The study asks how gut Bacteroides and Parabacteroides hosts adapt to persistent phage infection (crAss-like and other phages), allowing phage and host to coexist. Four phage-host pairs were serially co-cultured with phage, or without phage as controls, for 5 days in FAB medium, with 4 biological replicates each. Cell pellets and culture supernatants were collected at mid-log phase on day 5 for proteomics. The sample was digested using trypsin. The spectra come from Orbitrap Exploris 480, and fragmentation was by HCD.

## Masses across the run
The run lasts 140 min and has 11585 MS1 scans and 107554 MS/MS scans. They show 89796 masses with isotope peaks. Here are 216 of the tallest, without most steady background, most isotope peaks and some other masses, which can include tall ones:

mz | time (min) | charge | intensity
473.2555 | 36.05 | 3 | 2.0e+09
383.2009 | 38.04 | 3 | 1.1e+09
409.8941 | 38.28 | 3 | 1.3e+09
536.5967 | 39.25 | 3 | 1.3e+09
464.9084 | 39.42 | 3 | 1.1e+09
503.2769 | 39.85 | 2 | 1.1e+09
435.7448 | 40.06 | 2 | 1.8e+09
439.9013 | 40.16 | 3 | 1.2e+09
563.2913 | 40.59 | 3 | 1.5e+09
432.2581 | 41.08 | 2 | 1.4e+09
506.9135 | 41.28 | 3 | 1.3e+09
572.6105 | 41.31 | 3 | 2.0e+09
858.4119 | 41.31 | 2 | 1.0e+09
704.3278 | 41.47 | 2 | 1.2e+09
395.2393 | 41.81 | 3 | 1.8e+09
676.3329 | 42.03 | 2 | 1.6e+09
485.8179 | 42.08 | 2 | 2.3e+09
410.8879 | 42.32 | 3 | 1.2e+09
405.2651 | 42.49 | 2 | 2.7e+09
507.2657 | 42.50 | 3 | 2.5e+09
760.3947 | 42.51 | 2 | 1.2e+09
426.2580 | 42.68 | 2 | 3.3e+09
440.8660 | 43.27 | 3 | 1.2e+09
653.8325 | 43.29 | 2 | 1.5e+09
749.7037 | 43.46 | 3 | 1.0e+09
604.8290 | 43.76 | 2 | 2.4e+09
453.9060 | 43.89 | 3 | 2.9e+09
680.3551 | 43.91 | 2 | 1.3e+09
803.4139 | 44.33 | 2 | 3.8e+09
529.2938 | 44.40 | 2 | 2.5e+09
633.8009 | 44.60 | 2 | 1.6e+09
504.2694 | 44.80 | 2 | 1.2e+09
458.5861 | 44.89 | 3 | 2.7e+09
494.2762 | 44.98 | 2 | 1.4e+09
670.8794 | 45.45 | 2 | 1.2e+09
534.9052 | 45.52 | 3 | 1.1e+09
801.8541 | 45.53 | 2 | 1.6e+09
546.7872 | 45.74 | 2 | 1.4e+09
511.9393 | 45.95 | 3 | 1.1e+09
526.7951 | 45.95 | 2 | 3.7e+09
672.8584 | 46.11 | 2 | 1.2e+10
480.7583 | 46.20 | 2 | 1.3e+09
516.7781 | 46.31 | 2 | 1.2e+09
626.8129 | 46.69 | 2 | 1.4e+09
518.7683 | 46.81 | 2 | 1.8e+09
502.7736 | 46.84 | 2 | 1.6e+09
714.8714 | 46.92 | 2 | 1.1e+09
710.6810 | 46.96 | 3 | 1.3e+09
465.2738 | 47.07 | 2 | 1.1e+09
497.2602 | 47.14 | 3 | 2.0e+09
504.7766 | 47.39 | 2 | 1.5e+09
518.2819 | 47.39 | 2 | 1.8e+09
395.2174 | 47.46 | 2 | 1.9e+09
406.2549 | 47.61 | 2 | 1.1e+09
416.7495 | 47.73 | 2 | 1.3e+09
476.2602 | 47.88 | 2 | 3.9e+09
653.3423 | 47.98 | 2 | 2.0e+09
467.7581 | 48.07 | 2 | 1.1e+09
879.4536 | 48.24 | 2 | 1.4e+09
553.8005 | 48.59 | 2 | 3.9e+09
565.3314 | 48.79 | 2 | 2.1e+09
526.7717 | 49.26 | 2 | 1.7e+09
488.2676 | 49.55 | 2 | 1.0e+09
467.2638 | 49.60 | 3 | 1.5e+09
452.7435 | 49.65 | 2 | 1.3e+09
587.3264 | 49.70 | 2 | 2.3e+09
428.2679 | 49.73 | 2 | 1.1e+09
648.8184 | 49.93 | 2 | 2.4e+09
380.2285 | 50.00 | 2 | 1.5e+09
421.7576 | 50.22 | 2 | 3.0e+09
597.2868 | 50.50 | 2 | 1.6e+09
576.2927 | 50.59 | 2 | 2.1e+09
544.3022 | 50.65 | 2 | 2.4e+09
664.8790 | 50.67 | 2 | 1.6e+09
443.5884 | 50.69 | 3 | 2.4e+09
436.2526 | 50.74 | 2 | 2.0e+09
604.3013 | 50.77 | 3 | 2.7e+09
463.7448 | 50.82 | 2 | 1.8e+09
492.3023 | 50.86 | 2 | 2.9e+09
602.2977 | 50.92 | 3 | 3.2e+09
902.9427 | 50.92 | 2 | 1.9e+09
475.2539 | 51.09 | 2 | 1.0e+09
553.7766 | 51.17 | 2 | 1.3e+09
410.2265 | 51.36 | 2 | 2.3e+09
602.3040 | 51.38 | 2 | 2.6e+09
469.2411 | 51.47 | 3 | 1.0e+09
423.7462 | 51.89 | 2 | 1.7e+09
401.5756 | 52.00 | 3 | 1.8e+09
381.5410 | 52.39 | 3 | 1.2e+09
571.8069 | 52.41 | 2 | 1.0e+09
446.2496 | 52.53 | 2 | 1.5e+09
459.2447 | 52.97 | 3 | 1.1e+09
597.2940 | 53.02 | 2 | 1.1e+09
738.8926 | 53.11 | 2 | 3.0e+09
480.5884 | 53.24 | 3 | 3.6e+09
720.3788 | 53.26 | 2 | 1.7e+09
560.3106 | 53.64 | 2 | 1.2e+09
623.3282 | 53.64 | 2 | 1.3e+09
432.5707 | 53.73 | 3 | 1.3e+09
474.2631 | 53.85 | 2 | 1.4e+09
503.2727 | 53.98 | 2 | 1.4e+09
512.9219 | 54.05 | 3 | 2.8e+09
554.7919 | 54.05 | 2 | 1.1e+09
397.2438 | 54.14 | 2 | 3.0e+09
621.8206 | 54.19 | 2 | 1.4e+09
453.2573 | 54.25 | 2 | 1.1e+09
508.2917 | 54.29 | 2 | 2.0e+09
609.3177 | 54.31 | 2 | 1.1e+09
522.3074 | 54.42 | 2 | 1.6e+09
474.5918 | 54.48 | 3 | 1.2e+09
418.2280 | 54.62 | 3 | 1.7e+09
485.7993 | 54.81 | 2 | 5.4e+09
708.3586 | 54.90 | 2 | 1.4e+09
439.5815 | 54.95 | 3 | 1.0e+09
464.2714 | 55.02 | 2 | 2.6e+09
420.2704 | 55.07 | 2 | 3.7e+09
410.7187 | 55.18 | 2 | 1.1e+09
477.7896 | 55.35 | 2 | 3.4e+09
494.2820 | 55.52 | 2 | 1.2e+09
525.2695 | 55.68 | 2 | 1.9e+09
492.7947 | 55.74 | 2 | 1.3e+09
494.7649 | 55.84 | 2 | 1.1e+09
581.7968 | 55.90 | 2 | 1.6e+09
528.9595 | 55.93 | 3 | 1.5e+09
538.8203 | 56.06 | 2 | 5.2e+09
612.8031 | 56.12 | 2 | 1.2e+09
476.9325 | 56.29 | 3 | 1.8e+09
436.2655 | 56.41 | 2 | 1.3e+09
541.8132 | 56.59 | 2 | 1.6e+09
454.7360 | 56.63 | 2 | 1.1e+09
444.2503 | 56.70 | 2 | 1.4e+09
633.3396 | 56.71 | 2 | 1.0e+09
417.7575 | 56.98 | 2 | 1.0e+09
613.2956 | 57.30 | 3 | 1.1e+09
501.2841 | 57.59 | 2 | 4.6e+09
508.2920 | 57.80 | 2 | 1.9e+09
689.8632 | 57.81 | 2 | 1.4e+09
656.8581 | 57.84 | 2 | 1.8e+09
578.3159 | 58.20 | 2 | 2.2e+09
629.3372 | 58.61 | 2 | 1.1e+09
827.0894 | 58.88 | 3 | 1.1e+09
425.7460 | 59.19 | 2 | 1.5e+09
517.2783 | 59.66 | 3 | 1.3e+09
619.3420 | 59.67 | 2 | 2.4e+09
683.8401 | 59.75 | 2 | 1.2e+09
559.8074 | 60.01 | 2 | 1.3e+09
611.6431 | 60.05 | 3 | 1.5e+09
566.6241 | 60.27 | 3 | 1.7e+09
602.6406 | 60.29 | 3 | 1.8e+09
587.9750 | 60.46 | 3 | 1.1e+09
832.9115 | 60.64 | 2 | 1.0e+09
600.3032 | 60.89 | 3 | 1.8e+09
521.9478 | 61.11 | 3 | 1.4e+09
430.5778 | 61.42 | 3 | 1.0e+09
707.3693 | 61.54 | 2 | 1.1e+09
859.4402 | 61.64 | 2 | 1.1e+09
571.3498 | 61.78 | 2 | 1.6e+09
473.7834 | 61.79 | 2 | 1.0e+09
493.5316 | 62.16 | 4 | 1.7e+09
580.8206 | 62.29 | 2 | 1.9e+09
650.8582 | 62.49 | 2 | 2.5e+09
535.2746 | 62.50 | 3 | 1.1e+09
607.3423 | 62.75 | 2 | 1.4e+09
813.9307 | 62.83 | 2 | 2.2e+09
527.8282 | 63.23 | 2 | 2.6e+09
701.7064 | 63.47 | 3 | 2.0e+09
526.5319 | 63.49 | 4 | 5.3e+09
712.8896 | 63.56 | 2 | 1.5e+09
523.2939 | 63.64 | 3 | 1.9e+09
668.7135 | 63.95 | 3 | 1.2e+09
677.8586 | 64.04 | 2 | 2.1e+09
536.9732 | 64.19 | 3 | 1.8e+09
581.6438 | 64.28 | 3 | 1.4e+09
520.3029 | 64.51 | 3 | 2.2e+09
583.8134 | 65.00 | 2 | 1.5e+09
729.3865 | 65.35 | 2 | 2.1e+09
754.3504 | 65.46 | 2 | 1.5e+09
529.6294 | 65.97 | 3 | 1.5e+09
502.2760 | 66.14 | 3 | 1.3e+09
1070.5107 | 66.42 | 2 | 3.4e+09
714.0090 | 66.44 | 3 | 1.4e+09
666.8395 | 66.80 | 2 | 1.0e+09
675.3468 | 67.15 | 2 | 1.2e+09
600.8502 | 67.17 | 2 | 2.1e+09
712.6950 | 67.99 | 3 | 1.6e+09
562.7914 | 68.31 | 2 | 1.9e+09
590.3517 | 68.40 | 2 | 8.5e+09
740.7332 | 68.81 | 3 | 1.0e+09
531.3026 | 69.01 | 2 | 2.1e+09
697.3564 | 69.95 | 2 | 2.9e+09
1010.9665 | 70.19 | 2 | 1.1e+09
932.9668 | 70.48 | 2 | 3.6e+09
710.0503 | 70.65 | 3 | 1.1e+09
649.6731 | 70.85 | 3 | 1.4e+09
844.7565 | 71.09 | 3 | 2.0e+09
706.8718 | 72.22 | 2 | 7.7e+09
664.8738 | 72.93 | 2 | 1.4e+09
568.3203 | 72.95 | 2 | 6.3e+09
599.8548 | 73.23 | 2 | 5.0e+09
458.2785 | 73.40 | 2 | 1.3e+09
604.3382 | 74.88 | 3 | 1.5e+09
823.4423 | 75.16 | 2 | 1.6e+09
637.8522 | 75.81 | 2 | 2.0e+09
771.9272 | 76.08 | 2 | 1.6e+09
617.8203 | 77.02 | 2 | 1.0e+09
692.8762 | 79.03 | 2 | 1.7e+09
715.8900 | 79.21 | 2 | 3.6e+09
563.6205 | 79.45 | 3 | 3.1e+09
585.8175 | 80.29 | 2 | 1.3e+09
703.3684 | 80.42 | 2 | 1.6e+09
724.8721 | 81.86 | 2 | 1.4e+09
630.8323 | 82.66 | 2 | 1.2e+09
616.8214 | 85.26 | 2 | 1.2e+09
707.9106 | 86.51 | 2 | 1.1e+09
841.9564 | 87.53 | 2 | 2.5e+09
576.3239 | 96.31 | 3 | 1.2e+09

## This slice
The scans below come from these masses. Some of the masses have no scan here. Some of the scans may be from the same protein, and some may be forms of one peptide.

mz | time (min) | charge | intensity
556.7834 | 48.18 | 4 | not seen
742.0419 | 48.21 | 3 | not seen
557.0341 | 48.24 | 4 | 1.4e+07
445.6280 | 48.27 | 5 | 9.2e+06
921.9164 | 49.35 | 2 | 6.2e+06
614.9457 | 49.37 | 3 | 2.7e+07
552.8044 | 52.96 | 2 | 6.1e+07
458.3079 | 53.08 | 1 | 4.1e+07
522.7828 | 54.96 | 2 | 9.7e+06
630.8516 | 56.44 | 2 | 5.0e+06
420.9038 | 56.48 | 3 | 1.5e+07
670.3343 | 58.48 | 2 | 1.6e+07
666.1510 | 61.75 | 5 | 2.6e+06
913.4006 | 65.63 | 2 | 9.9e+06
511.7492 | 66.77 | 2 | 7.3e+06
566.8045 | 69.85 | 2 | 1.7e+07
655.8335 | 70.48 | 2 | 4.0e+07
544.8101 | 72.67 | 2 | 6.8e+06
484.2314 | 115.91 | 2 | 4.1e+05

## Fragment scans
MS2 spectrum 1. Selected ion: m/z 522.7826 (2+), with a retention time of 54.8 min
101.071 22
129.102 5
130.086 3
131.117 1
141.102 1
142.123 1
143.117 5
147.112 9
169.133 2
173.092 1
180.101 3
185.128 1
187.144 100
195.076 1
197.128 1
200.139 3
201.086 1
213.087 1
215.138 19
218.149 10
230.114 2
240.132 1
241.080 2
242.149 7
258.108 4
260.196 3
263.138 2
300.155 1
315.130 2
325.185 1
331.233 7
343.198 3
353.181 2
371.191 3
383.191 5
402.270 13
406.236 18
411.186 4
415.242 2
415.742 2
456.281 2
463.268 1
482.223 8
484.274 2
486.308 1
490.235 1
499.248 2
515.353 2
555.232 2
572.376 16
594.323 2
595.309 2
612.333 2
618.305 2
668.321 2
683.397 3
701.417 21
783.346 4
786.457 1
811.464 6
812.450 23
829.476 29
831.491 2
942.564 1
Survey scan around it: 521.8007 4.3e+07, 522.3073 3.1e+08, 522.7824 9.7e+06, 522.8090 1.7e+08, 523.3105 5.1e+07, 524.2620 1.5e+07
Peptide matches: no reliable match
Seems to contain ions of: TLQEGIALAK [z=2] - y1 (147.112) | b2 (215.138) | y2 (218.149) | y3 (331.233) | b3 (343.198) | y4 (402.270) | y5 (515.353) | y6 (572.376) | y7 (701.417) | y8 (829.476) | y9 (942.564)

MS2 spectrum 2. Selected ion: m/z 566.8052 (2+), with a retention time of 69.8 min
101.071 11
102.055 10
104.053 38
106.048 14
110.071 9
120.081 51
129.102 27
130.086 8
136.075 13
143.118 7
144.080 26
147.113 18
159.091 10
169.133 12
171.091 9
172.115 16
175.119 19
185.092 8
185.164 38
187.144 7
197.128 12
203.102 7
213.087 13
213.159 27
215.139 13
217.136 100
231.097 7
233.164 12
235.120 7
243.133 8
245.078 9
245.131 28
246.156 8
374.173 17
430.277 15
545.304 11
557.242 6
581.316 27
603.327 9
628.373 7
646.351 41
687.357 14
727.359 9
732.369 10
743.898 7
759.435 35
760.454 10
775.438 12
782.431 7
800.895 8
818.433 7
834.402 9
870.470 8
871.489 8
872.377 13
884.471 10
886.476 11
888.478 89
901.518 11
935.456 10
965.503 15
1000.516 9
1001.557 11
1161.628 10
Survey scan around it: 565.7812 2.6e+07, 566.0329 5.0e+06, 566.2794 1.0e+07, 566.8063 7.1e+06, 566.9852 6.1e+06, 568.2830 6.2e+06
Peptide matches:
1) MIEITDAALR, 99%
Marked peaks:
101.071 11 unknown
102.055 10 E immonium
104.053 38 M immonium
106.048 14 unknown
110.071 9 unknown
120.081 51 unknown
129.102 27 unknown
130.086 8 unknown
136.075 13 unknown
143.118 7 unknown
144.080 26 unknown
147.113 18 unknown
159.091 10 unknown
169.133 12 unknown
171.091 9 unknown
172.115 16 unknown
175.119 19 y1
185.092 8 unknown
185.164 38 unknown
187.144 7 unknown
197.128 12 unknown
203.102 7 unknown
213.087 13 unknown
213.159 27 unknown
215.139 13 unknown
217.136 100 a2
231.097 7 unknown
233.164 12 unknown
235.120 7 unknown
243.133 8 unknown
245.078 9 unknown
245.131 28 b2
246.156 8 unknown
374.173 17 b3
430.277 15 y4
545.304 11 y5
557.242 6 unknown
581.316 27 unknown
603.327 9 unknown
628.373 7 unknown
646.351 41 y6
687.357 14 unknown
727.359 9 unknown
732.369 10 unknown
743.898 7 unknown
759.435 35 y7
760.454 10 unknown
775.438 12 unknown
782.431 7 unknown
800.895 8 unknown
818.433 7 unknown
834.402 9 unknown
870.470 8 y8-H2O
871.489 8 unknown
872.377 13 unknown
884.471 10 unknown
886.476 11 unknown
888.478 89 y8
901.518 11 unknown
935.456 10 unknown
965.503 15 unknown
1000.516 9 unknown
1001.557 11 y9
1161.628 10 unknown

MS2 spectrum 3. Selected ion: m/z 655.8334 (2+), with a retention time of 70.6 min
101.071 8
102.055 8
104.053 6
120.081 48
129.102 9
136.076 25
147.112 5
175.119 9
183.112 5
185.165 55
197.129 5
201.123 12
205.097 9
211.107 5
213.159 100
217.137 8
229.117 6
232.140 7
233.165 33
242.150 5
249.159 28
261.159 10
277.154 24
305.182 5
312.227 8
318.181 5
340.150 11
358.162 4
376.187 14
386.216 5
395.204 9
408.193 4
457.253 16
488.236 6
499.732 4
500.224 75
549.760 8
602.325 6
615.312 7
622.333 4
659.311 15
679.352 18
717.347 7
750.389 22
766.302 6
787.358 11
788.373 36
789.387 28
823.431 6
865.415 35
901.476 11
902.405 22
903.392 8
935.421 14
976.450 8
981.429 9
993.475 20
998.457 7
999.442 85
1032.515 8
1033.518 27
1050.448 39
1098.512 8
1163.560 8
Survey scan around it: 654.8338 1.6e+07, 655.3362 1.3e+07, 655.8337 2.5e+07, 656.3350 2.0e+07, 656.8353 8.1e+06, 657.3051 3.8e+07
Peptide matches:
1) FGLQDAGNIYGR, 90%
Marked peaks:
101.071 8 Q immonium
102.055 8 unknown
104.053 6 unknown
120.081 48 F immonium
129.102 9 unknown
136.076 25 Y immonium
147.112 5 unknown
175.119 9 y1
183.112 5 unknown
185.165 55 unknown
197.129 5 unknown
201.123 12 unknown
205.097 9 b2
211.107 5 unknown
213.159 100 unknown
217.137 8 unknown
229.117 6 unknown
232.140 7 y2
233.165 33 unknown
242.150 5 unknown
249.159 28 unknown
261.159 10 unknown
277.154 24 unknown
305.182 5 unknown
312.227 8 unknown
318.181 5 b3
340.150 11 unknown
358.162 4 unknown
376.187 14 unknown
386.216 5 unknown
395.204 9 y3
408.193 4 unknown
457.253 16 unknown
488.236 6 y9-H2O^2
499.732 4 unknown
500.224 75 unknown
549.760 8 unknown
602.325 6 unknown
615.312 7 unknown
622.333 4 y5
659.311 15 unknown
679.352 18 y6
717.347 7 unknown
750.389 22 y7
766.302 6 unknown
787.358 11 unknown
788.373 36 unknown
789.387 28 unknown
823.431 6 unknown
865.415 35 y8
901.476 11 unknown
902.405 22 unknown
903.392 8 unknown
935.421 14 unknown
976.450 8 y9-NH3
981.429 9 unknown
993.475 20 y9
998.457 7 unknown
999.442 85 unknown
1032.515 8 unknown
1033.518 27 unknown
1050.448 39 unknown
1098.512 8 unknown
1163.560 8 unknown
Another precursor seems to contribute: FLDFESDAPNR [z=2] - b2 (261.159) | b3 (376.187) | y3 (386.216) | y4 (457.253) | y6 (659.311) | y8 (935.421) | y9 (1050.448)

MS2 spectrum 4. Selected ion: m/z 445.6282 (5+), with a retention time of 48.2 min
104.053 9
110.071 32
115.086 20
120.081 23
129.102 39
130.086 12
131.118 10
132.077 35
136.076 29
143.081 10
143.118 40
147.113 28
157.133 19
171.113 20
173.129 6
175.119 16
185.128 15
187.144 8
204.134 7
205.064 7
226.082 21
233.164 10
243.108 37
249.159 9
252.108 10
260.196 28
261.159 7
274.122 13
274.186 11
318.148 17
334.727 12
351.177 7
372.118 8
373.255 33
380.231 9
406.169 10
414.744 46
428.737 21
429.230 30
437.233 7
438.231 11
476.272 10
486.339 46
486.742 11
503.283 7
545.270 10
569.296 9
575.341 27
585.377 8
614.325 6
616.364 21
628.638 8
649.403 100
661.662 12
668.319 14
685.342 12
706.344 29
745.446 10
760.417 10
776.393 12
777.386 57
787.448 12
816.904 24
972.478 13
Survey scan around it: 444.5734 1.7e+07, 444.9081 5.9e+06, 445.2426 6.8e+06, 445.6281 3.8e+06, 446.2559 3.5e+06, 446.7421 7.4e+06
Peptide matches:
1) VAAVNHPSLPEHPDHALYEK, 90%
Marked peaks:
104.053 9 unknown
110.071 32 H immonium
115.086 20 unknown
120.081 23 unknown
129.102 39 y1-H2O
130.086 12 y1-NH3
131.118 10 unknown
132.077 35 unknown
136.076 29 Y immonium
143.081 10 unknown
143.118 40 a2
147.113 28 y1
157.133 19 unknown
171.113 20 b2
173.129 6 unknown
175.119 16 unknown
185.128 15 unknown
187.144 8 unknown
204.134 7 unknown
205.064 7 unknown
226.082 21 unknown
233.164 10 unknown
243.108 37 unknown
249.159 9 unknown
252.108 10 unknown
260.196 28 unknown
261.159 7 unknown
274.122 13 unknown
274.186 11 unknown
318.148 17 unknown
334.727 12 unknown
351.177 7 int(VNH)
372.118 8 unknown
373.255 33 unknown
380.231 9 unknown
406.169 10 unknown
414.744 46 unknown
428.737 21 unknown
429.230 30 unknown
437.233 7 unknown
438.231 11 b5-NH3
476.272 10 unknown
486.339 46 unknown
486.742 11 y8^2
503.283 7 unknown
545.270 10 unknown
569.296 9 unknown
575.341 27 unknown
585.377 8 unknown
614.325 6 unknown
616.364 21 unknown
628.638 8 y16^3
649.403 100 unknown
661.662 12 y17^3
668.319 14 y11^2
685.342 12 y18^3
706.344 29 unknown
745.446 10 unknown
760.417 10 unknown
776.393 12 unknown
777.386 57 unknown
787.448 12 unknown
816.904 24 y14^2
972.478 13 y8

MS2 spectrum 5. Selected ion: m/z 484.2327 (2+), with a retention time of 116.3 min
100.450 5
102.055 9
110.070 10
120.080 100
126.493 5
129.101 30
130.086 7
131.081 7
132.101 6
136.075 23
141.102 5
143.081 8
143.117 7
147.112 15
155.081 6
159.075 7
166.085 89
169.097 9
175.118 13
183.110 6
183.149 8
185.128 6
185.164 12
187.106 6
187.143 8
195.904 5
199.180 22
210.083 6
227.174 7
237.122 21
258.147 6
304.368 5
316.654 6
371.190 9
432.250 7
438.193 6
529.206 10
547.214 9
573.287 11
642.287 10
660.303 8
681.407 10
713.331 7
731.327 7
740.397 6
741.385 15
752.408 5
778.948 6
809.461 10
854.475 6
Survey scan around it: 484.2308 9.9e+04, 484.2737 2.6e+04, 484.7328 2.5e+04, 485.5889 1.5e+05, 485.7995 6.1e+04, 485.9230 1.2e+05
Peptide matches: unassigned

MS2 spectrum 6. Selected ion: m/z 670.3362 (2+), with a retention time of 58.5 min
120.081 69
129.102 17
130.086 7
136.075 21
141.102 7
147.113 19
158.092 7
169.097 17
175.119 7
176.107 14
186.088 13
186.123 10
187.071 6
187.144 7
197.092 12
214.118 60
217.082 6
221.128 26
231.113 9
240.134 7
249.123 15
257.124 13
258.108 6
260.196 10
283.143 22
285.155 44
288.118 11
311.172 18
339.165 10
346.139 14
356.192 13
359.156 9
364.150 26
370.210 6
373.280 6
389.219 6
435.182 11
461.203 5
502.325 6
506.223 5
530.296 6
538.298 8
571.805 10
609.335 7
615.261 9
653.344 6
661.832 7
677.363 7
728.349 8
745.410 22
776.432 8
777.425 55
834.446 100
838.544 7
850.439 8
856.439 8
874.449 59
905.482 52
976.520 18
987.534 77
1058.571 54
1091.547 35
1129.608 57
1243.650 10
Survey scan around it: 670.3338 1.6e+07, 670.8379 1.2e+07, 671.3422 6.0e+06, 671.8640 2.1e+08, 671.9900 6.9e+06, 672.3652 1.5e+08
Peptide matches:
1) FTDAAGPAAYVTR, 99%
Marked peaks:
120.081 69 F immonium
129.102 17 unknown
130.086 7 unknown
136.075 21 Y immonium
141.102 7 int(PA-CO)
147.113 19 unknown
158.092 7 y1-NH3
169.097 17 int(PA)
175.119 7 y1
176.107 14 unknown
186.088 13 unknown
186.123 10 unknown
187.071 6 int(DA)
187.144 7 unknown
197.092 12 unknown
214.118 60 unknown
217.082 6 int(TD)
221.128 26 a2
231.113 9 b2-H2O
240.134 7 int(PAA)
249.123 15 b2
257.124 13 unknown
258.108 6 int(DAA)
260.196 10 unknown
283.143 22 unknown
285.155 44 unknown
288.118 11 int(TDA)
311.172 18 unknown
339.165 10 unknown
346.139 14 b3-H2O
356.192 13 unknown
359.156 9 int(TDAA)
364.150 26 b3
370.210 6 unknown
373.280 6 unknown
389.219 6 y7^2
435.182 11 b4
461.203 5 unknown
502.325 6 unknown
506.223 5 b5
530.296 6 unknown
538.298 8 y4
571.805 10 unknown
609.335 7 y5
615.261 9 unknown
653.344 6 unknown
661.832 7 unknown
677.363 7 unknown
728.349 8 unknown
745.410 22 unknown
776.432 8 unknown
777.425 55 y7
834.446 100 y8
838.544 7 unknown
850.439 8 unknown
856.439 8 unknown
874.449 59 unknown
905.482 52 y9
976.520 18 y10
987.534 77 unknown
1058.571 54 unknown
1091.547 35 y11
1129.608 57 unknown
1243.650 10 unknown

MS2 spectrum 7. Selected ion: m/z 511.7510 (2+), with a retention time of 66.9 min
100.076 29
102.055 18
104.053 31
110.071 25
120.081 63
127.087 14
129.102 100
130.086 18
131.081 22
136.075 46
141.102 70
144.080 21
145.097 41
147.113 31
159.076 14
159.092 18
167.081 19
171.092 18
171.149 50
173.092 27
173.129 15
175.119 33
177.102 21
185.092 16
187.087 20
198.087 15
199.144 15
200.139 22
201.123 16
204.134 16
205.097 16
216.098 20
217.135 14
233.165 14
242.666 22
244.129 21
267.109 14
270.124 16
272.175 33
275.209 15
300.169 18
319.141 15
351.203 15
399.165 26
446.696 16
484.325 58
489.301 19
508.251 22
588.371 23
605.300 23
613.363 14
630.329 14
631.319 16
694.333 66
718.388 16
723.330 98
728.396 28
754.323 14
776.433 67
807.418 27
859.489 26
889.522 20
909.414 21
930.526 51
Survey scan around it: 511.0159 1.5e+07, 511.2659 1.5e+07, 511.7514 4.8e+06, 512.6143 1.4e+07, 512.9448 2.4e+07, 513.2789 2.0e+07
Peptide matches:
1) LWGAEDFGK, 99%
Marked peaks:
100.076 29 unknown
102.055 18 E immonium
104.053 31 unknown
110.071 25 unknown
120.081 63 F immonium
127.087 14 unknown
129.102 100 y1-H2O
130.086 18 y1-NH3
131.081 22 unknown
136.075 46 unknown
141.102 70 unknown
144.080 21 unknown
145.097 41 unknown
147.113 31 y1
159.076 14 unknown
159.092 18 W immonium
167.081 19 unknown
171.092 18 unknown
171.149 50 unknown
173.092 27 unknown
173.129 15 unknown
175.119 33 unknown
177.102 21 unknown
185.092 16 unknown
187.087 20 unknown
198.087 15 unknown
199.144 15 unknown
200.139 22 unknown
201.123 16 unknown
204.134 16 y2
205.097 16 unknown
216.098 20 unknown
217.135 14 unknown
233.165 14 unknown
242.666 22 unknown
244.129 21 unknown
267.109 14 unknown
270.124 16 unknown
272.175 33 a2
275.209 15 unknown
300.169 18 b2
319.141 15 unknown
351.203 15 y3
399.165 26 unknown
446.696 16 y8-NH3^2
484.325 58 unknown
489.301 19 unknown
508.251 22 unknown
588.371 23 unknown
605.300 23 unknown
613.363 14 unknown
630.329 14 unknown
631.319 16 unknown
694.333 66 unknown
718.388 16 unknown
723.330 98 y7
728.396 28 unknown
754.323 14 unknown
776.433 67 unknown
807.418 27 unknown
859.489 26 unknown
889.522 20 unknown
909.414 21 y8
930.526 51 unknown
Another precursor seems to contribute: VVEHEC(cam)TPSILGMVDKVK [z=4] - b2 (199.144) | y4 (489.301) | y5 (588.371) | b6 (754.323) | y7 (776.433) | y8 (889.522)

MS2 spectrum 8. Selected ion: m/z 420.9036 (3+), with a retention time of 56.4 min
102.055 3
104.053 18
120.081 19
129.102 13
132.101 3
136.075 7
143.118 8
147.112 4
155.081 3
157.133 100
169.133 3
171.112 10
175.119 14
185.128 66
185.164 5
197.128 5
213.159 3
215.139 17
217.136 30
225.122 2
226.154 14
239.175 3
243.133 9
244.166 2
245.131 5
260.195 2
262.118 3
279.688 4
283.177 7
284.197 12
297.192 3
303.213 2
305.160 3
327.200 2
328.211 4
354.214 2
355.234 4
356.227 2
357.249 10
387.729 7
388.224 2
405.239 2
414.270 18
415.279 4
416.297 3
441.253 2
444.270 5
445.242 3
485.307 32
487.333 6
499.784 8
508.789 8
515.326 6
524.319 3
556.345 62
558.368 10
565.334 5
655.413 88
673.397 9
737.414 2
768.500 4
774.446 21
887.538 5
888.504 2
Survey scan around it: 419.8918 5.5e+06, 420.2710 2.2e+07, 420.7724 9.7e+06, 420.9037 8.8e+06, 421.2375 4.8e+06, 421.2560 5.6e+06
Relative to scan 2, the neutral mass is about 128.09 Da heavier. Recurring here: that scan's b2. Shifted by that mass: that scan's y1 to 303.213 (y2 here), y4 to 558.368 (y5 here), y5 to 673.397 (y6 here), y6 to 774.446 (y7 here), y7 to 887.538 (y8 here).
Peptide matches:
1) MIEITDAALRK, 99%
Marked peaks:
102.055 3 E immonium
104.053 18 M immonium
120.081 19 unknown
129.102 13 y1-H2O
132.101 3 unknown
136.075 7 unknown
143.118 8 unknown
147.112 4 y1
155.081 3 unknown
157.133 100 unknown
169.133 3 unknown
171.112 10 unknown
175.119 14 unknown
185.128 66 unknown
185.164 5 unknown
197.128 5 unknown
213.159 3 unknown
215.139 17 unknown
217.136 30 a2
225.122 2 unknown
226.154 14 unknown
239.175 3 unknown
243.133 9 unknown
244.166 2 unknown
245.131 5 b2
260.195 2 unknown
262.118 3 unknown
279.688 4 y5^2
283.177 7 unknown
284.197 12 unknown
297.192 3 unknown
303.213 2 y2
305.160 3 unknown
327.200 2 unknown
328.211 4 unknown
354.214 2 unknown
355.234 4 unknown
356.227 2 unknown
357.249 10 unknown
387.729 7 y7^2
388.224 2 unknown
405.239 2 unknown
414.270 18 unknown
415.279 4 unknown
416.297 3 y3
441.253 2 unknown
444.270 5 y8^2
445.242 3 unknown
485.307 32 unknown
487.333 6 y4
499.784 8 y9-H2O^2
508.789 8 y9^2
515.326 6 unknown
524.319 3 unknown
556.345 62 unknown
558.368 10 y5
565.334 5 y10^2
655.413 88 unknown
673.397 9 y6
737.414 2 unknown
768.500 4 unknown
774.446 21 y7
887.538 5 y8
888.504 2 unknown
Another precursor seems to contribute: ALVAAGPKL [z=2] - y1 (132.101) | b2 (185.128) | y2 (260.195) | b3 (284.197) | b4 (355.234) | y3 (357.249) | y4 (414.270) | y5 (485.307) | y6 (556.345) | y7 (655.413) | y8 (768.500)

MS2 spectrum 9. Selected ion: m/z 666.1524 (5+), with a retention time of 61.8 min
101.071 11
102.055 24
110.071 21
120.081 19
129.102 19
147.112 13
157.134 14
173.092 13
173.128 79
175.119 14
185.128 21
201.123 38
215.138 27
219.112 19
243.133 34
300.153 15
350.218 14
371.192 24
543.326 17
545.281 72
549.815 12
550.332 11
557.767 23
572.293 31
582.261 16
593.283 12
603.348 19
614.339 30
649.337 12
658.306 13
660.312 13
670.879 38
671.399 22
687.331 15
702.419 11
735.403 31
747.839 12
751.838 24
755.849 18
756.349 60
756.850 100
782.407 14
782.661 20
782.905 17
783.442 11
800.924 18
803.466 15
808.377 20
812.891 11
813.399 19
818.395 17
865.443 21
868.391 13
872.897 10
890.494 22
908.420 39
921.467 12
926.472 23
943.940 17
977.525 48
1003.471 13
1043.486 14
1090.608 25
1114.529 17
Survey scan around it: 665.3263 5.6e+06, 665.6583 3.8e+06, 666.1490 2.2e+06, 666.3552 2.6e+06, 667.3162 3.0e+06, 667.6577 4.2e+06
Peptide matches:
1) SLVIHPATTTHSQLNEQELEEQGIKPGTIR, 90%
Marked peaks:
101.071 11 Q immonium
102.055 24 E immonium
110.071 21 H immonium
120.081 19 unknown
129.102 19 unknown
147.112 13 unknown
157.134 14 unknown
173.092 13 unknown
173.128 79 a2
175.119 14 y1
185.128 21 unknown
201.123 38 b2
215.138 27 unknown
219.112 19 unknown
243.133 34 unknown
300.153 15 unknown
350.218 14 int(VIH)
371.192 24 int(QEL)
543.326 17 y5
545.281 72 unknown
549.815 12 y10^2
550.332 11 b5
557.767 23 unknown
572.293 31 unknown
582.261 16 unknown
593.283 12 unknown
603.348 19 unknown
614.339 30 y11^2
649.337 12 unknown
658.306 13 unknown
660.312 13 unknown
670.879 38 y12^2
671.399 22 unknown
687.331 15 unknown
702.419 11 unknown
735.403 31 y13^2
747.839 12 unknown
751.838 24 unknown
755.849 18 unknown
756.349 60 unknown
756.850 100 unknown
782.407 14 unknown
782.661 20 unknown
782.905 17 unknown
783.442 11 unknown
800.924 18 b15^2
803.466 15 unknown
808.377 20 unknown
812.891 11 unknown
813.399 19 unknown
818.395 17 unknown
865.443 21 b16^2
868.391 13 unknown
872.897 10 unknown
890.494 22 unknown
908.420 39 unknown
921.467 12 unknown
926.472 23 y25^3
943.940 17 unknown
977.525 48 y17^2
1003.471 13 unknown
1043.486 14 unknown
1090.608 25 unknown
1114.529 17 unknown

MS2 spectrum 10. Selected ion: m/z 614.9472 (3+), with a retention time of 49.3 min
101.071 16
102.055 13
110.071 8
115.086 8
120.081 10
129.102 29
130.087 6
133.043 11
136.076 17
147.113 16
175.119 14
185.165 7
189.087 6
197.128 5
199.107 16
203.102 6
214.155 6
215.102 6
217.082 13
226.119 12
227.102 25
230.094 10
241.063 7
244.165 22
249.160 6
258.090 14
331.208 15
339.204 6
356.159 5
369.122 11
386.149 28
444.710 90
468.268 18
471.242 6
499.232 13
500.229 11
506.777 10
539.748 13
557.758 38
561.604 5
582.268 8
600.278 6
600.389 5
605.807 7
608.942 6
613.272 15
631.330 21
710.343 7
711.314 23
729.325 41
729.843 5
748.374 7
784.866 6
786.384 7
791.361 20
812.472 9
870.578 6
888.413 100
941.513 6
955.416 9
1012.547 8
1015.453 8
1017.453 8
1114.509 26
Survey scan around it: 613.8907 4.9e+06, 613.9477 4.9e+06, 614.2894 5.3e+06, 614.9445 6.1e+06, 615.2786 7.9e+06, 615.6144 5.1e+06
Peptide matches:
1) C(cam)PQLTEPEPC(cam)YHGVR, 98%
Marked peaks:
101.071 16 Q immonium
102.055 13 E immonium
110.071 8 H immonium
115.086 8 unknown
120.081 10 unknown
129.102 29 unknown
130.087 6 unknown
133.043 11 a1
136.076 17 Y immonium
147.113 16 unknown
175.119 14 y1
185.165 7 unknown
189.087 6 unknown
197.128 5 unknown
199.107 16 int(EP-CO)
203.102 6 unknown
214.155 6 unknown
215.102 6 unknown
217.082 13 unknown
226.119 12 int(PQ)
227.102 25 int(EP)
230.094 10 a2
241.063 7 unknown
244.165 22 unknown
249.160 6 unknown
258.090 14 b2
331.208 15 y3
339.204 6 int(PQL)
356.159 5 unknown
369.122 11 b3-NH3
386.149 28 b3
444.710 90 y7^2
468.268 18 y4
471.242 6 unknown
499.232 13 b4
500.229 11 y8-H2O^2
506.777 10 unknown
539.748 13 unknown
557.758 38 y9^2
561.604 5 y14^3
582.268 8 b5-H2O
600.278 6 b5
600.389 5 unknown
605.807 7 unknown
608.942 6 precursor-H2O^3
613.272 15 y10-H2O^2
631.330 21 y5
710.343 7 unknown
711.314 23 b6-H2O
729.325 41 b6
729.843 5 unknown
748.374 7 unknown
784.866 6 y13-NH3^2
786.384 7 unknown
791.361 20 y6
812.472 9 unknown
870.578 6 unknown
888.413 100 y7
941.513 6 unknown
955.416 9 b8
1012.547 8 unknown
1015.453 8 unknown
1017.453 8 y8
1114.509 26 y9

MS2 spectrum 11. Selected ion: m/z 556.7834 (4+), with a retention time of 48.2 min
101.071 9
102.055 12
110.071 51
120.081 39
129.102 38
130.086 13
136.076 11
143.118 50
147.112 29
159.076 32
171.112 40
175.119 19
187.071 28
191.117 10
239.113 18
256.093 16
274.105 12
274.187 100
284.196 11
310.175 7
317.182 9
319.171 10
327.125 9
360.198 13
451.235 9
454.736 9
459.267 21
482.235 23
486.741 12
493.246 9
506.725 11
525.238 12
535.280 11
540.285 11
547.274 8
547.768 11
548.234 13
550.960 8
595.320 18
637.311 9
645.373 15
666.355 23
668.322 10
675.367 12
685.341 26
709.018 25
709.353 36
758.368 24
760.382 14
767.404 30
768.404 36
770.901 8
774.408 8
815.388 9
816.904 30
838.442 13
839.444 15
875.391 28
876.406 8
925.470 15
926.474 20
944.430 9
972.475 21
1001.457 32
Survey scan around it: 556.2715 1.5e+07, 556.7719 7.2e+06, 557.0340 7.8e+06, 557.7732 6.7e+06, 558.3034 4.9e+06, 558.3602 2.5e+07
The same neutral mass as scan 4, in a different charge state and at about the same time. Shared peaks include scan 4's b2, y1, y8, y8^2, y11^2, y14^2 and y18^3.
Peptide matches:
1) VAAVNHPSLPEHPDHALYEK, 90%
Marked peaks:
101.071 9 unknown
102.055 12 E immonium
110.071 51 H immonium
120.081 39 unknown
129.102 38 y1-H2O
130.086 13 y1-NH3
136.076 11 Y immonium
143.118 50 a2
147.112 29 y1
159.076 32 unknown
171.112 40 b2
175.119 19 unknown
187.071 28 unknown
191.117 10 unknown
239.113 18 unknown
256.093 16 unknown
274.105 12 unknown
274.187 100 unknown
284.196 11 unknown
310.175 7 unknown
317.182 9 unknown
319.171 10 unknown
327.125 9 unknown
360.198 13 unknown
451.235 9 unknown
454.736 9 unknown
459.267 21 unknown
482.235 23 unknown
486.741 12 y8^2
493.246 9 unknown
506.725 11 unknown
525.238 12 unknown
535.280 11 y4-NH3
540.285 11 unknown
547.274 8 unknown
547.768 11 unknown
548.234 13 unknown
550.960 8 unknown
595.320 18 unknown
637.311 9 unknown
645.373 15 unknown
666.355 23 unknown
668.322 10 y11^2
675.367 12 unknown
685.341 26 y18^3
709.018 25 y19^3
709.353 36 y19^3+i
758.368 24 unknown
760.382 14 unknown
767.404 30 unknown
768.404 36 unknown
770.901 8 unknown
774.408 8 unknown
815.388 9 unknown
816.904 30 y14^2
838.442 13 unknown
839.444 15 unknown
875.391 28 unknown
876.406 8 unknown
925.470 15 unknown
926.474 20 unknown
944.430 9 unknown
972.475 21 y8
1001.457 32 unknown

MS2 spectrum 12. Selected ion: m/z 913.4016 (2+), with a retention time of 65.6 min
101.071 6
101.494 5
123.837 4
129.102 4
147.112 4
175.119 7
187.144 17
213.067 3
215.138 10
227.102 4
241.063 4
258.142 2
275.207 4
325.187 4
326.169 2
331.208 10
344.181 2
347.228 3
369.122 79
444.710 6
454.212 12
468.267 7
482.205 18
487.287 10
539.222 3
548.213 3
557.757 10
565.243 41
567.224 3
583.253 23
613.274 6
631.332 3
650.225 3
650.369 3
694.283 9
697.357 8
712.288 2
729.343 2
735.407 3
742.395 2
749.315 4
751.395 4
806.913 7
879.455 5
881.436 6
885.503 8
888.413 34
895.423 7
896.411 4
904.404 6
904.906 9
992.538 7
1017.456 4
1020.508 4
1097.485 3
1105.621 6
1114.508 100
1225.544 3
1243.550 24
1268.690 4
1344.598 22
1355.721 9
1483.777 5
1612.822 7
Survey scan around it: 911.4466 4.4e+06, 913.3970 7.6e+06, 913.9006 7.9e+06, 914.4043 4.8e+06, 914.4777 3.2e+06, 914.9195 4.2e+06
Compared with scan 10, this peptide measures about 17.03 Da lighter. Recurring here: scan 10's y3, y4, y5, y7, y7^2, y8, y9 and y9^2. Moved by the same mass: that scan's b2 to 241.063, b3 to 369.122, b4 to 482.205, b5 to 583.253.
Peptide matches:
1) C(pyrocam)PQLTEPEPC(cam)YHGVR, 75%
2) another sequence or form, 25%
Marked peaks:
101.071 6 Q immonium
101.494 5 unknown
123.837 4 unknown
129.102 4 unknown
147.112 4 unknown
175.119 7 y1
187.144 17 int(LT-CO)
213.067 3 a2
215.138 10 int(LT)
227.102 4 int(EP)
241.063 4 b2
258.142 2 unknown
275.207 4 unknown
325.187 4 unknown
326.169 2 int(LTE-H2O)
331.208 10 y3
344.181 2 int(LTE)
347.228 3 unknown
369.122 79 b3
444.710 6 y7^2
454.212 12 a4
468.267 7 y4
482.205 18 b4
487.287 10 unknown
539.222 3 unknown
548.213 3 unknown
557.757 10 y9^2
565.243 41 b5-H2O
567.224 3 unknown
583.253 23 b5
613.274 6 y10-H2O^2
631.332 3 y5
650.225 3 unknown
650.369 3 unknown
694.283 9 b6-H2O
697.357 8 unknown
712.288 2 unknown
729.343 2 y12^2
735.407 3 unknown
742.395 2 unknown
749.315 4 unknown
751.395 4 unknown
806.913 7 unknown
879.455 5 unknown
881.436 6 unknown
885.503 8 unknown
888.413 34 y7
895.423 7 unknown
896.411 4 unknown
904.404 6 precursor-H2O^2
904.906 9 precursor-H2O^2+i
992.538 7 unknown
1017.456 4 y8
1020.508 4 unknown
1097.485 3 y9-NH3
1105.621 6 unknown
1114.508 100 y9
1225.544 3 y10-H2O
1243.550 24 y10
1268.690 4 unknown
1344.598 22 y11
1355.721 9 unknown
1483.777 5 unknown
1612.822 7 unknown

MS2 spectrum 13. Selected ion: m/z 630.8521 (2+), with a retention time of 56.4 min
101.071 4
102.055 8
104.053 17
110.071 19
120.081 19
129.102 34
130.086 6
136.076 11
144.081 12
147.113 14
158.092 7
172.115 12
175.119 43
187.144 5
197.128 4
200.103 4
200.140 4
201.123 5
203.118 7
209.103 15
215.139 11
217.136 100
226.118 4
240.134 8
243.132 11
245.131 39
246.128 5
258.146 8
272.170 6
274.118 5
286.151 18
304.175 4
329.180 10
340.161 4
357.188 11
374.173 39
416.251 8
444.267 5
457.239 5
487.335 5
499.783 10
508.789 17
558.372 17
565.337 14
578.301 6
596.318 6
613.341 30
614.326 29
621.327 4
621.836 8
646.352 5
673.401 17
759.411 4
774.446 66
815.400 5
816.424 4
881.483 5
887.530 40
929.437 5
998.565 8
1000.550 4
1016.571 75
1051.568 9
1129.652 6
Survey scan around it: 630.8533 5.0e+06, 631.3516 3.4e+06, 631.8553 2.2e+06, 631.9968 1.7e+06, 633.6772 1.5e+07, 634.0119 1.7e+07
The same neutral mass as scan 8, in a different charge state and at about the same time. The peaks in common include scan 8's y4, y5, y6, y7, y8, y8^2, y9^2 and y10^2.
Peptide matches:
1) MIEITDAALRK, 99%
Marked peaks:
101.071 4 unknown
102.055 8 E immonium
104.053 17 M immonium
110.071 19 unknown
120.081 19 unknown
129.102 34 y1-H2O
130.086 6 y1-NH3
136.076 11 unknown
144.081 12 unknown
147.113 14 y1
158.092 7 unknown
172.115 12 unknown
175.119 43 unknown
187.144 5 int(IT-CO)
197.128 4 int(IT-H2O)
200.103 4 unknown
200.140 4 unknown
201.123 5 unknown
203.118 7 unknown
209.103 15 unknown
215.139 11 int(IT)
217.136 100 a2
226.118 4 unknown
240.134 8 unknown
243.132 11 int(IE)
245.131 39 b2
246.128 5 unknown
258.146 8 unknown
272.170 6 unknown
274.118 5 unknown
286.151 18 unknown
304.175 4 unknown
329.180 10 unknown
340.161 4 unknown
357.188 11 unknown
374.173 39 b3
416.251 8 unknown
444.267 5 y8^2
457.239 5 unknown
487.335 5 y4
499.783 10 y9-H2O^2
508.789 17 y9^2
558.372 17 y5
565.337 14 y10^2
578.301 6 unknown
596.318 6 unknown
613.341 30 unknown
614.326 29 unknown
621.327 4 unknown
621.836 8 unknown
646.352 5 unknown
673.401 17 y6
759.411 4 unknown
774.446 66 y7
815.400 5 unknown
816.424 4 unknown
881.483 5 unknown
887.530 40 y8
929.437 5 unknown
998.565 8 y9-H2O
1000.550 4 unknown
1016.571 75 y9
1051.568 9 unknown
1129.652 6 y10

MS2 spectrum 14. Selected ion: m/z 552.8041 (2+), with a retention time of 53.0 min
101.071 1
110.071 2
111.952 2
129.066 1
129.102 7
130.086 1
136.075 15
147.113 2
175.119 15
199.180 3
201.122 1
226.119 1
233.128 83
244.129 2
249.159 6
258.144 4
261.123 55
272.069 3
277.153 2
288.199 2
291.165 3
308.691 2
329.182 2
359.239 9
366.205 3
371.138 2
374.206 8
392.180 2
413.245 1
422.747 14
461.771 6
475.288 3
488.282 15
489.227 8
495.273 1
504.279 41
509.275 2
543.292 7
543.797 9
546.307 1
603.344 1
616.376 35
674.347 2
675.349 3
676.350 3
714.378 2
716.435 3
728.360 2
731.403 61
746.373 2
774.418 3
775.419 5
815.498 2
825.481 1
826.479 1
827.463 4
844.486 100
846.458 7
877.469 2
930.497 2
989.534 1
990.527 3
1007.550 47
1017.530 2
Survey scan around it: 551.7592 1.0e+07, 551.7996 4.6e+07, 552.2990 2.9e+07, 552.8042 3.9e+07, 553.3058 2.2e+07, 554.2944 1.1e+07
Peptide matches:
1) M(ox)ILLNDTIR, 80%
2) another sequence or form, 20%
Marked peaks:
101.071 1 unknown
110.071 2 unknown
111.952 2 unknown
129.066 1 unknown
129.102 7 unknown
130.086 1 unknown
136.075 15 unknown
147.113 2 unknown
175.119 15 y1
199.180 3 unknown
201.122 1 unknown
226.119 1 unknown
233.128 83 a2
244.129 2 y4-NH3^2
249.159 6 unknown
258.144 4 unknown
261.123 55 b2
272.069 3 unknown
277.153 2 unknown
288.199 2 y2
291.165 3 unknown
308.691 2 unknown
329.182 2 unknown
359.239 9 unknown
366.205 3 y6^2
371.138 2 unknown
374.206 8 b3
392.180 2 unknown
413.245 1 unknown
422.747 14 y7^2
461.771 6 unknown
475.288 3 unknown
488.282 15 unknown
489.227 8 unknown
495.273 1 unknown
504.279 41 y4
509.275 2 unknown
543.292 7 unknown
543.797 9 precursor-H2O^2
546.307 1 unknown
603.344 1 unknown
616.376 35 unknown
674.347 2 unknown
675.349 3 unknown
676.350 3 unknown
714.378 2 y6-NH3
716.435 3 unknown
728.360 2 unknown
731.403 61 y6
746.373 2 unknown
774.418 3 unknown
775.419 5 unknown
815.498 2 unknown
825.481 1 unknown
826.479 1 y7-H2O
827.463 4 y7-NH3
844.486 100 y7
846.458 7 unknown
877.469 2 unknown
930.497 2 b8
989.534 1 unknown
990.527 3 unknown
1007.550 47 unknown
1017.530 2 unknown

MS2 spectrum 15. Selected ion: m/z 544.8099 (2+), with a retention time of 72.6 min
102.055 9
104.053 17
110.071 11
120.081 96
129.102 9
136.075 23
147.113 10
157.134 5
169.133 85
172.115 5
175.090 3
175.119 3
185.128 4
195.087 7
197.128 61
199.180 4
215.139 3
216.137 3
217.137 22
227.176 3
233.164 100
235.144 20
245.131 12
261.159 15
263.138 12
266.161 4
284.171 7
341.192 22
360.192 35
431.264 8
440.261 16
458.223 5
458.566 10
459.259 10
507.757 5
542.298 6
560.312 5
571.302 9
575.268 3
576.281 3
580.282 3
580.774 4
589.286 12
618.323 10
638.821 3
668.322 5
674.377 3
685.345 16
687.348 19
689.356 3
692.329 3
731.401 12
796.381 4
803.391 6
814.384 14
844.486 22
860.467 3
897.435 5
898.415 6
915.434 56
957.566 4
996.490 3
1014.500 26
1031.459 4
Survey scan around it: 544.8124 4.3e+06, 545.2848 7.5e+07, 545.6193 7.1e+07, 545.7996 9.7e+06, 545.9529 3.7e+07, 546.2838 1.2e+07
Peptide matches:
1) MILLNDTIR, 90%
Marked peaks:
102.055 9 unknown
104.053 17 M immonium
110.071 11 unknown
120.081 96 unknown
129.102 9 unknown
136.075 23 unknown
147.113 10 unknown
157.134 5 unknown
169.133 85 unknown
172.115 5 unknown
175.090 3 unknown
175.119 3 y1
185.128 4 unknown
195.087 7 unknown
197.128 61 unknown
199.180 4 unknown
215.139 3 unknown
216.137 3 unknown
217.137 22 a2
227.176 3 unknown
233.164 100 unknown
235.144 20 unknown
245.131 12 b2
261.159 15 unknown
263.138 12 unknown
266.161 4 unknown
284.171 7 unknown
341.192 22 unknown
360.192 35 unknown
431.264 8 unknown
440.261 16 unknown
458.223 5 unknown
458.566 10 unknown
459.259 10 unknown
507.757 5 unknown
542.298 6 unknown
560.312 5 unknown
571.302 9 unknown
575.268 3 unknown
576.281 3 unknown
580.282 3 unknown
580.774 4 unknown
589.286 12 unknown
618.323 10 y5
638.821 3 unknown
668.322 5 unknown
674.377 3 unknown
685.345 16 unknown
687.348 19 unknown
689.356 3 unknown
692.329 3 unknown
731.401 12 y6
796.381 4 unknown
803.391 6 unknown
814.384 14 unknown
844.486 22 y7
860.467 3 unknown
897.435 5 unknown
898.415 6 unknown
915.434 56 unknown
957.566 4 y8
996.490 3 unknown
1014.500 26 unknown
1031.459 4 unknown
Another precursor seems to contribute: FIPVYVTENMVGHK [z=3] - y1 (147.113) | b2 (261.159) | y2 (284.171) | y3 (341.192) | y4 (440.261) | y5 (571.302) | y6 (685.345) | y7 (814.384) | y8 (915.434) | y9 (1014.500)

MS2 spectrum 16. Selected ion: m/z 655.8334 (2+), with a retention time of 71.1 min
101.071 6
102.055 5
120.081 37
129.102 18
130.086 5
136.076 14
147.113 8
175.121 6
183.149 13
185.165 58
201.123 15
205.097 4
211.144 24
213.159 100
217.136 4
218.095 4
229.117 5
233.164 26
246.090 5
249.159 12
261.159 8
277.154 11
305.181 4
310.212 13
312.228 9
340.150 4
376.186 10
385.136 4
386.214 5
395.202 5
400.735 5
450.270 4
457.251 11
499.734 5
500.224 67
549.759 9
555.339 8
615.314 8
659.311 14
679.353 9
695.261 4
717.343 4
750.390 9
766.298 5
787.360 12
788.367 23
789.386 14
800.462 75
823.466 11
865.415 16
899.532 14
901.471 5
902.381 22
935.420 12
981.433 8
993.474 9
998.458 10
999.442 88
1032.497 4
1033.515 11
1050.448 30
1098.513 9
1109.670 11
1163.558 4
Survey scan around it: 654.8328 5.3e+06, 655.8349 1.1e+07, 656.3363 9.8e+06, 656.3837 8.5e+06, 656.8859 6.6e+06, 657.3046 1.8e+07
Same precursor as scan 3 and at about the same time. Recurring here: that scan's b2, y1, y3, y6, y7, y8 and y9.
Peptide matches:
1) FGLQDAGNIYGR, 90%
Marked peaks:
101.071 6 Q immonium
102.055 5 unknown
120.081 37 F immonium
129.102 18 unknown
130.086 5 unknown
136.076 14 Y immonium
147.113 8 unknown
175.121 6 y1
183.149 13 unknown
185.165 58 unknown
201.123 15 unknown
205.097 4 b2
211.144 24 unknown
213.159 100 unknown
217.136 4 unknown
218.095 4 unknown
229.117 5 unknown
233.164 26 unknown
246.090 5 unknown
249.159 12 unknown
261.159 8 unknown
277.154 11 unknown
305.181 4 unknown
310.212 13 unknown
312.228 9 unknown
340.150 4 unknown
376.186 10 unknown
385.136 4 unknown
386.214 5 unknown
395.202 5 y3
400.735 5 unknown
450.270 4 unknown
457.251 11 unknown
499.734 5 unknown
500.224 67 unknown
549.759 9 unknown
555.339 8 unknown
615.314 8 unknown
659.311 14 unknown
679.353 9 y6
695.261 4 unknown
717.343 4 unknown
750.390 9 y7
766.298 5 unknown
787.360 12 unknown
788.367 23 unknown
789.386 14 unknown
800.462 75 unknown
823.466 11 unknown
865.415 16 y8
899.532 14 unknown
901.471 5 unknown
902.381 22 unknown
935.420 12 unknown
981.433 8 unknown
993.474 9 y9
998.458 10 unknown
999.442 88 unknown
1032.497 4 unknown
1033.515 11 unknown
1050.448 30 unknown
1098.513 9 unknown
1109.670 11 unknown
1163.558 4 unknown
Another precursor seems to contribute: FLDFESDAPNR [z=2] - b2 (261.159) | b3 (376.186) | y3 (386.214) | y4 (457.251) | y6 (659.311) | y8 (935.420) | y9 (1050.448)

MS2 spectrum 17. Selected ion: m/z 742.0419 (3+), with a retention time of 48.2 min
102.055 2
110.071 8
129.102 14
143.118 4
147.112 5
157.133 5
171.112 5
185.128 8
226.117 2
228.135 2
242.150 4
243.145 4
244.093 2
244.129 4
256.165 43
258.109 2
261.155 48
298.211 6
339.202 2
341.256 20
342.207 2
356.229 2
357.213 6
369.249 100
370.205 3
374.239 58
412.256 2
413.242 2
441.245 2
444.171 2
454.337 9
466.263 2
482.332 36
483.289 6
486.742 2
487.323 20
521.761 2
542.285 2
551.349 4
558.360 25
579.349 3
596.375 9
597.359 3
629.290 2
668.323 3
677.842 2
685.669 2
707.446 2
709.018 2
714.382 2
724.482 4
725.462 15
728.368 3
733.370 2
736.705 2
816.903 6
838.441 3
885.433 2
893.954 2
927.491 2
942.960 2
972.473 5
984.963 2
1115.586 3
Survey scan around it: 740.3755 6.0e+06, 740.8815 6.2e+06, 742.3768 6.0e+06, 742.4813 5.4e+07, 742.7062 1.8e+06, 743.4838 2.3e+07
The same neutral mass as scan 11, at another charge and at about the same time. Recurring here: that scan's b2, y1, y8, y8^2, y11^2, y14^2 and y19^3.
Peptide matches:
1) VAAVNHPSLPEHPDHALYEK, 90%
Marked peaks:
102.055 2 E immonium
110.071 8 H immonium
129.102 14 y1-H2O
143.118 4 a2
147.112 5 y1
157.133 5 unknown
171.112 5 b2
185.128 8 unknown
226.117 2 unknown
228.135 2 unknown
242.150 4 b3
243.145 4 unknown
244.093 2 unknown
244.129 4 unknown
256.165 43 unknown
258.109 2 unknown
261.155 48 unknown
298.211 6 unknown
339.202 2 unknown
341.256 20 unknown
342.207 2 unknown
356.229 2 unknown
357.213 6 unknown
369.249 100 unknown
370.205 3 unknown
374.239 58 unknown
412.256 2 unknown
413.242 2 unknown
441.245 2 unknown
444.171 2 unknown
454.337 9 unknown
466.263 2 unknown
482.332 36 unknown
483.289 6 unknown
486.742 2 y8^2
487.323 20 unknown
521.761 2 unknown
542.285 2 unknown
551.349 4 unknown
558.360 25 unknown
579.349 3 unknown
596.375 9 unknown
597.359 3 unknown
629.290 2 unknown
668.323 3 y11^2
677.842 2 unknown
685.669 2 unknown
707.446 2 unknown
709.018 2 y19^3
714.382 2 unknown
724.482 4 unknown
725.462 15 unknown
728.368 3 unknown
733.370 2 unknown
736.705 2 unknown
816.903 6 y14^2
838.441 3 unknown
885.433 2 y15^2
893.954 2 unknown
927.491 2 unknown
942.960 2 unknown
972.473 5 y8
984.963 2 unknown
1115.586 3 b11

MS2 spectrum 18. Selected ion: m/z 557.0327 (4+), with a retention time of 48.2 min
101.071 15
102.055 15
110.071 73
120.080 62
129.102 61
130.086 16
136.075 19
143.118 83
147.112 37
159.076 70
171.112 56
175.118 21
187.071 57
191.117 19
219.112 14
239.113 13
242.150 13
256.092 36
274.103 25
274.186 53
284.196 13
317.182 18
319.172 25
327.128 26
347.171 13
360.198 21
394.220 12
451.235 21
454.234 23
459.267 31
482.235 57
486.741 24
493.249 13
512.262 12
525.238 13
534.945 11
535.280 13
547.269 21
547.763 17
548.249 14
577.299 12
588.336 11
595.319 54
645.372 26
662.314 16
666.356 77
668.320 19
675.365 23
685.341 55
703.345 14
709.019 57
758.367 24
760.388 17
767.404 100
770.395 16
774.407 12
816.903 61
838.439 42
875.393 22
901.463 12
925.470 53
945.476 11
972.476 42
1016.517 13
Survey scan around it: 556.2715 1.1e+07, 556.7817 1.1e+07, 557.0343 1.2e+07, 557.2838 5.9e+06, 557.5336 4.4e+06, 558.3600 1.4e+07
Peptide matches:
1) VAAVNHPSLPEHPDHALYEK as its M+1 isotope, 80%
2) VAAVN(deam)HPSLPEHPDHALYEK, 10%
The 1 Da shift has two readings: isotope or deamidation.
Marked peaks (first sequence):
101.071 15 unknown
102.055 15 E immonium
110.071 73 H immonium
120.080 62 unknown
129.102 61 y1-H2O
130.086 16 y1-NH3
136.075 19 Y immonium
143.118 83 a2
147.112 37 y1
159.076 70 unknown
171.112 56 b2
175.118 21 unknown
187.071 57 unknown
191.117 19 unknown
219.112 14 unknown
239.113 13 unknown
242.150 13 b3
256.092 36 unknown
274.103 25 unknown
274.186 53 unknown
284.196 13 unknown
317.182 18 unknown
319.172 25 unknown
327.128 26 unknown
347.171 13 unknown
360.198 21 unknown
394.220 12 unknown
451.235 21 unknown
454.234 23 unknown
459.267 31 unknown
482.235 57 unknown
486.741 24 y8^2
493.249 13 unknown
512.262 12 unknown
525.238 13 unknown
534.945 11 unknown
535.280 13 y4-NH3
547.269 21 unknown
547.763 17 unknown
548.249 14 unknown
577.299 12 unknown
588.336 11 unknown
595.319 54 unknown
645.372 26 unknown
662.314 16 unknown
666.356 77 unknown
668.320 19 y11^2
675.365 23 unknown
685.341 55 y18^3
703.345 14 unknown
709.019 57 y19^3
758.367 24 unknown
760.388 17 unknown
767.404 100 unknown
770.395 16 unknown
774.407 12 unknown
816.903 61 y14^2
838.439 42 unknown
875.393 22 unknown
901.463 12 unknown
925.470 53 unknown
945.476 11 unknown
972.476 42 y8
1016.517 13 unknown

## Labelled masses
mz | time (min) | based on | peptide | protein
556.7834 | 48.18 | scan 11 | VAAVNHPSLPEHPDHALYEK | O-acetylhomoserine aminocarboxypropyltransferase/cysteine synthase (A0A412P0R2)
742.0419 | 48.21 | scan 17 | VAAVNHPSLPEHPDHALYEK | O-acetylhomoserine aminocarboxypropyltransferase/cysteine synthase (A0A412P0R2)
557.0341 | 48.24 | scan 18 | VAAVNHPSLPEHPDHALYEK as its M+1 isotope (uncertain) | O-acetylhomoserine aminocarboxypropyltransferase/cysteine synthase (A0A412P0R2)
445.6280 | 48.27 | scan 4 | VAAVNHPSLPEHPDHALYEK | O-acetylhomoserine aminocarboxypropyltransferase/cysteine synthase (A0A412P0R2)
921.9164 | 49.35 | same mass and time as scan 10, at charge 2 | C(cam)PQLTEPEPC(cam)YHGVR | O-acetylhomoserine aminocarboxypropyltransferase/cysteine synthase (A0A412P0R2)
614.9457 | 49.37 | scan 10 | C(cam)PQLTEPEPC(cam)YHGVR | O-acetylhomoserine aminocarboxypropyltransferase/cysteine synthase (A0A412P0R2)
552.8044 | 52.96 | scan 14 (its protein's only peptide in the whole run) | M(ox)ILLNDTIR (uncertain) | N-acetyltransferase (A0AB37MB78), if the peptide is right (rests on one peptide)
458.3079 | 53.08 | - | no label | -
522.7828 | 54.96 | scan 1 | no label | -
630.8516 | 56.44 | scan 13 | MIEITDAALRK | DUF4375 domain-containing protein (A0A3E4KU90)
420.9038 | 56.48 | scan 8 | MIEITDAALRK | DUF4375 domain-containing protein (A0A3E4KU90)
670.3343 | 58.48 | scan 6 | FTDAAGPAAYVTR | O-acetylhomoserine aminocarboxypropyltransferase/cysteine synthase (A0A412P0R2)
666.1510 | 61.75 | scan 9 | SLVIHPATTTHSQLNEQELEEQGIKPGTIR | O-acetylhomoserine aminocarboxypropyltransferase/cysteine synthase (A0A412P0R2)
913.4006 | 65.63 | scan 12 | C(pyrocam)PQLTEPEPC(cam)YHGVR (uncertain) | O-acetylhomoserine aminocarboxypropyltransferase/cysteine synthase (A0A412P0R2), if the peptide is right
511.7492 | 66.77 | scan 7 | LWGAEDFGK | DUF4375 domain-containing protein (A0A3E4KU90)
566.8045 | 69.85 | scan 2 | MIEITDAALR | DUF4375 domain-containing protein (A0A3E4KU90)
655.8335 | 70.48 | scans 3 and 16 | FGLQDAGNIYGR | O-acetylhomoserine aminocarboxypropyltransferase/cysteine synthase (A0A412P0R2)
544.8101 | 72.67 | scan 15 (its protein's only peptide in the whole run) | MILLNDTIR | N-acetyltransferase (A0AB37MB78) (rests on one peptide)
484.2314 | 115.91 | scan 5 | no label | -

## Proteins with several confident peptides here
- Scans 2, 7, 8 and 13: 3 peptides of DUF4375 domain-containing protein (DWX27_19535, A0A3E4KU90, Bacteroides intestinalis). These scans cover residues 1-11 and 89-97 of its 165 residues.
- Scans 3, 4, 6, 9, 10, 11, 16, 17 and 18: 5 peptides of O-acetylhomoserine aminocarboxypropyltransferase/cysteine synthase (DWX27_19345, A0A412P0R2, Bacteroides intestinalis). These scans cover residues 49-60, 237-264, 316-335 and 377-406 of its 428 residues. Scan 12 may belong here too.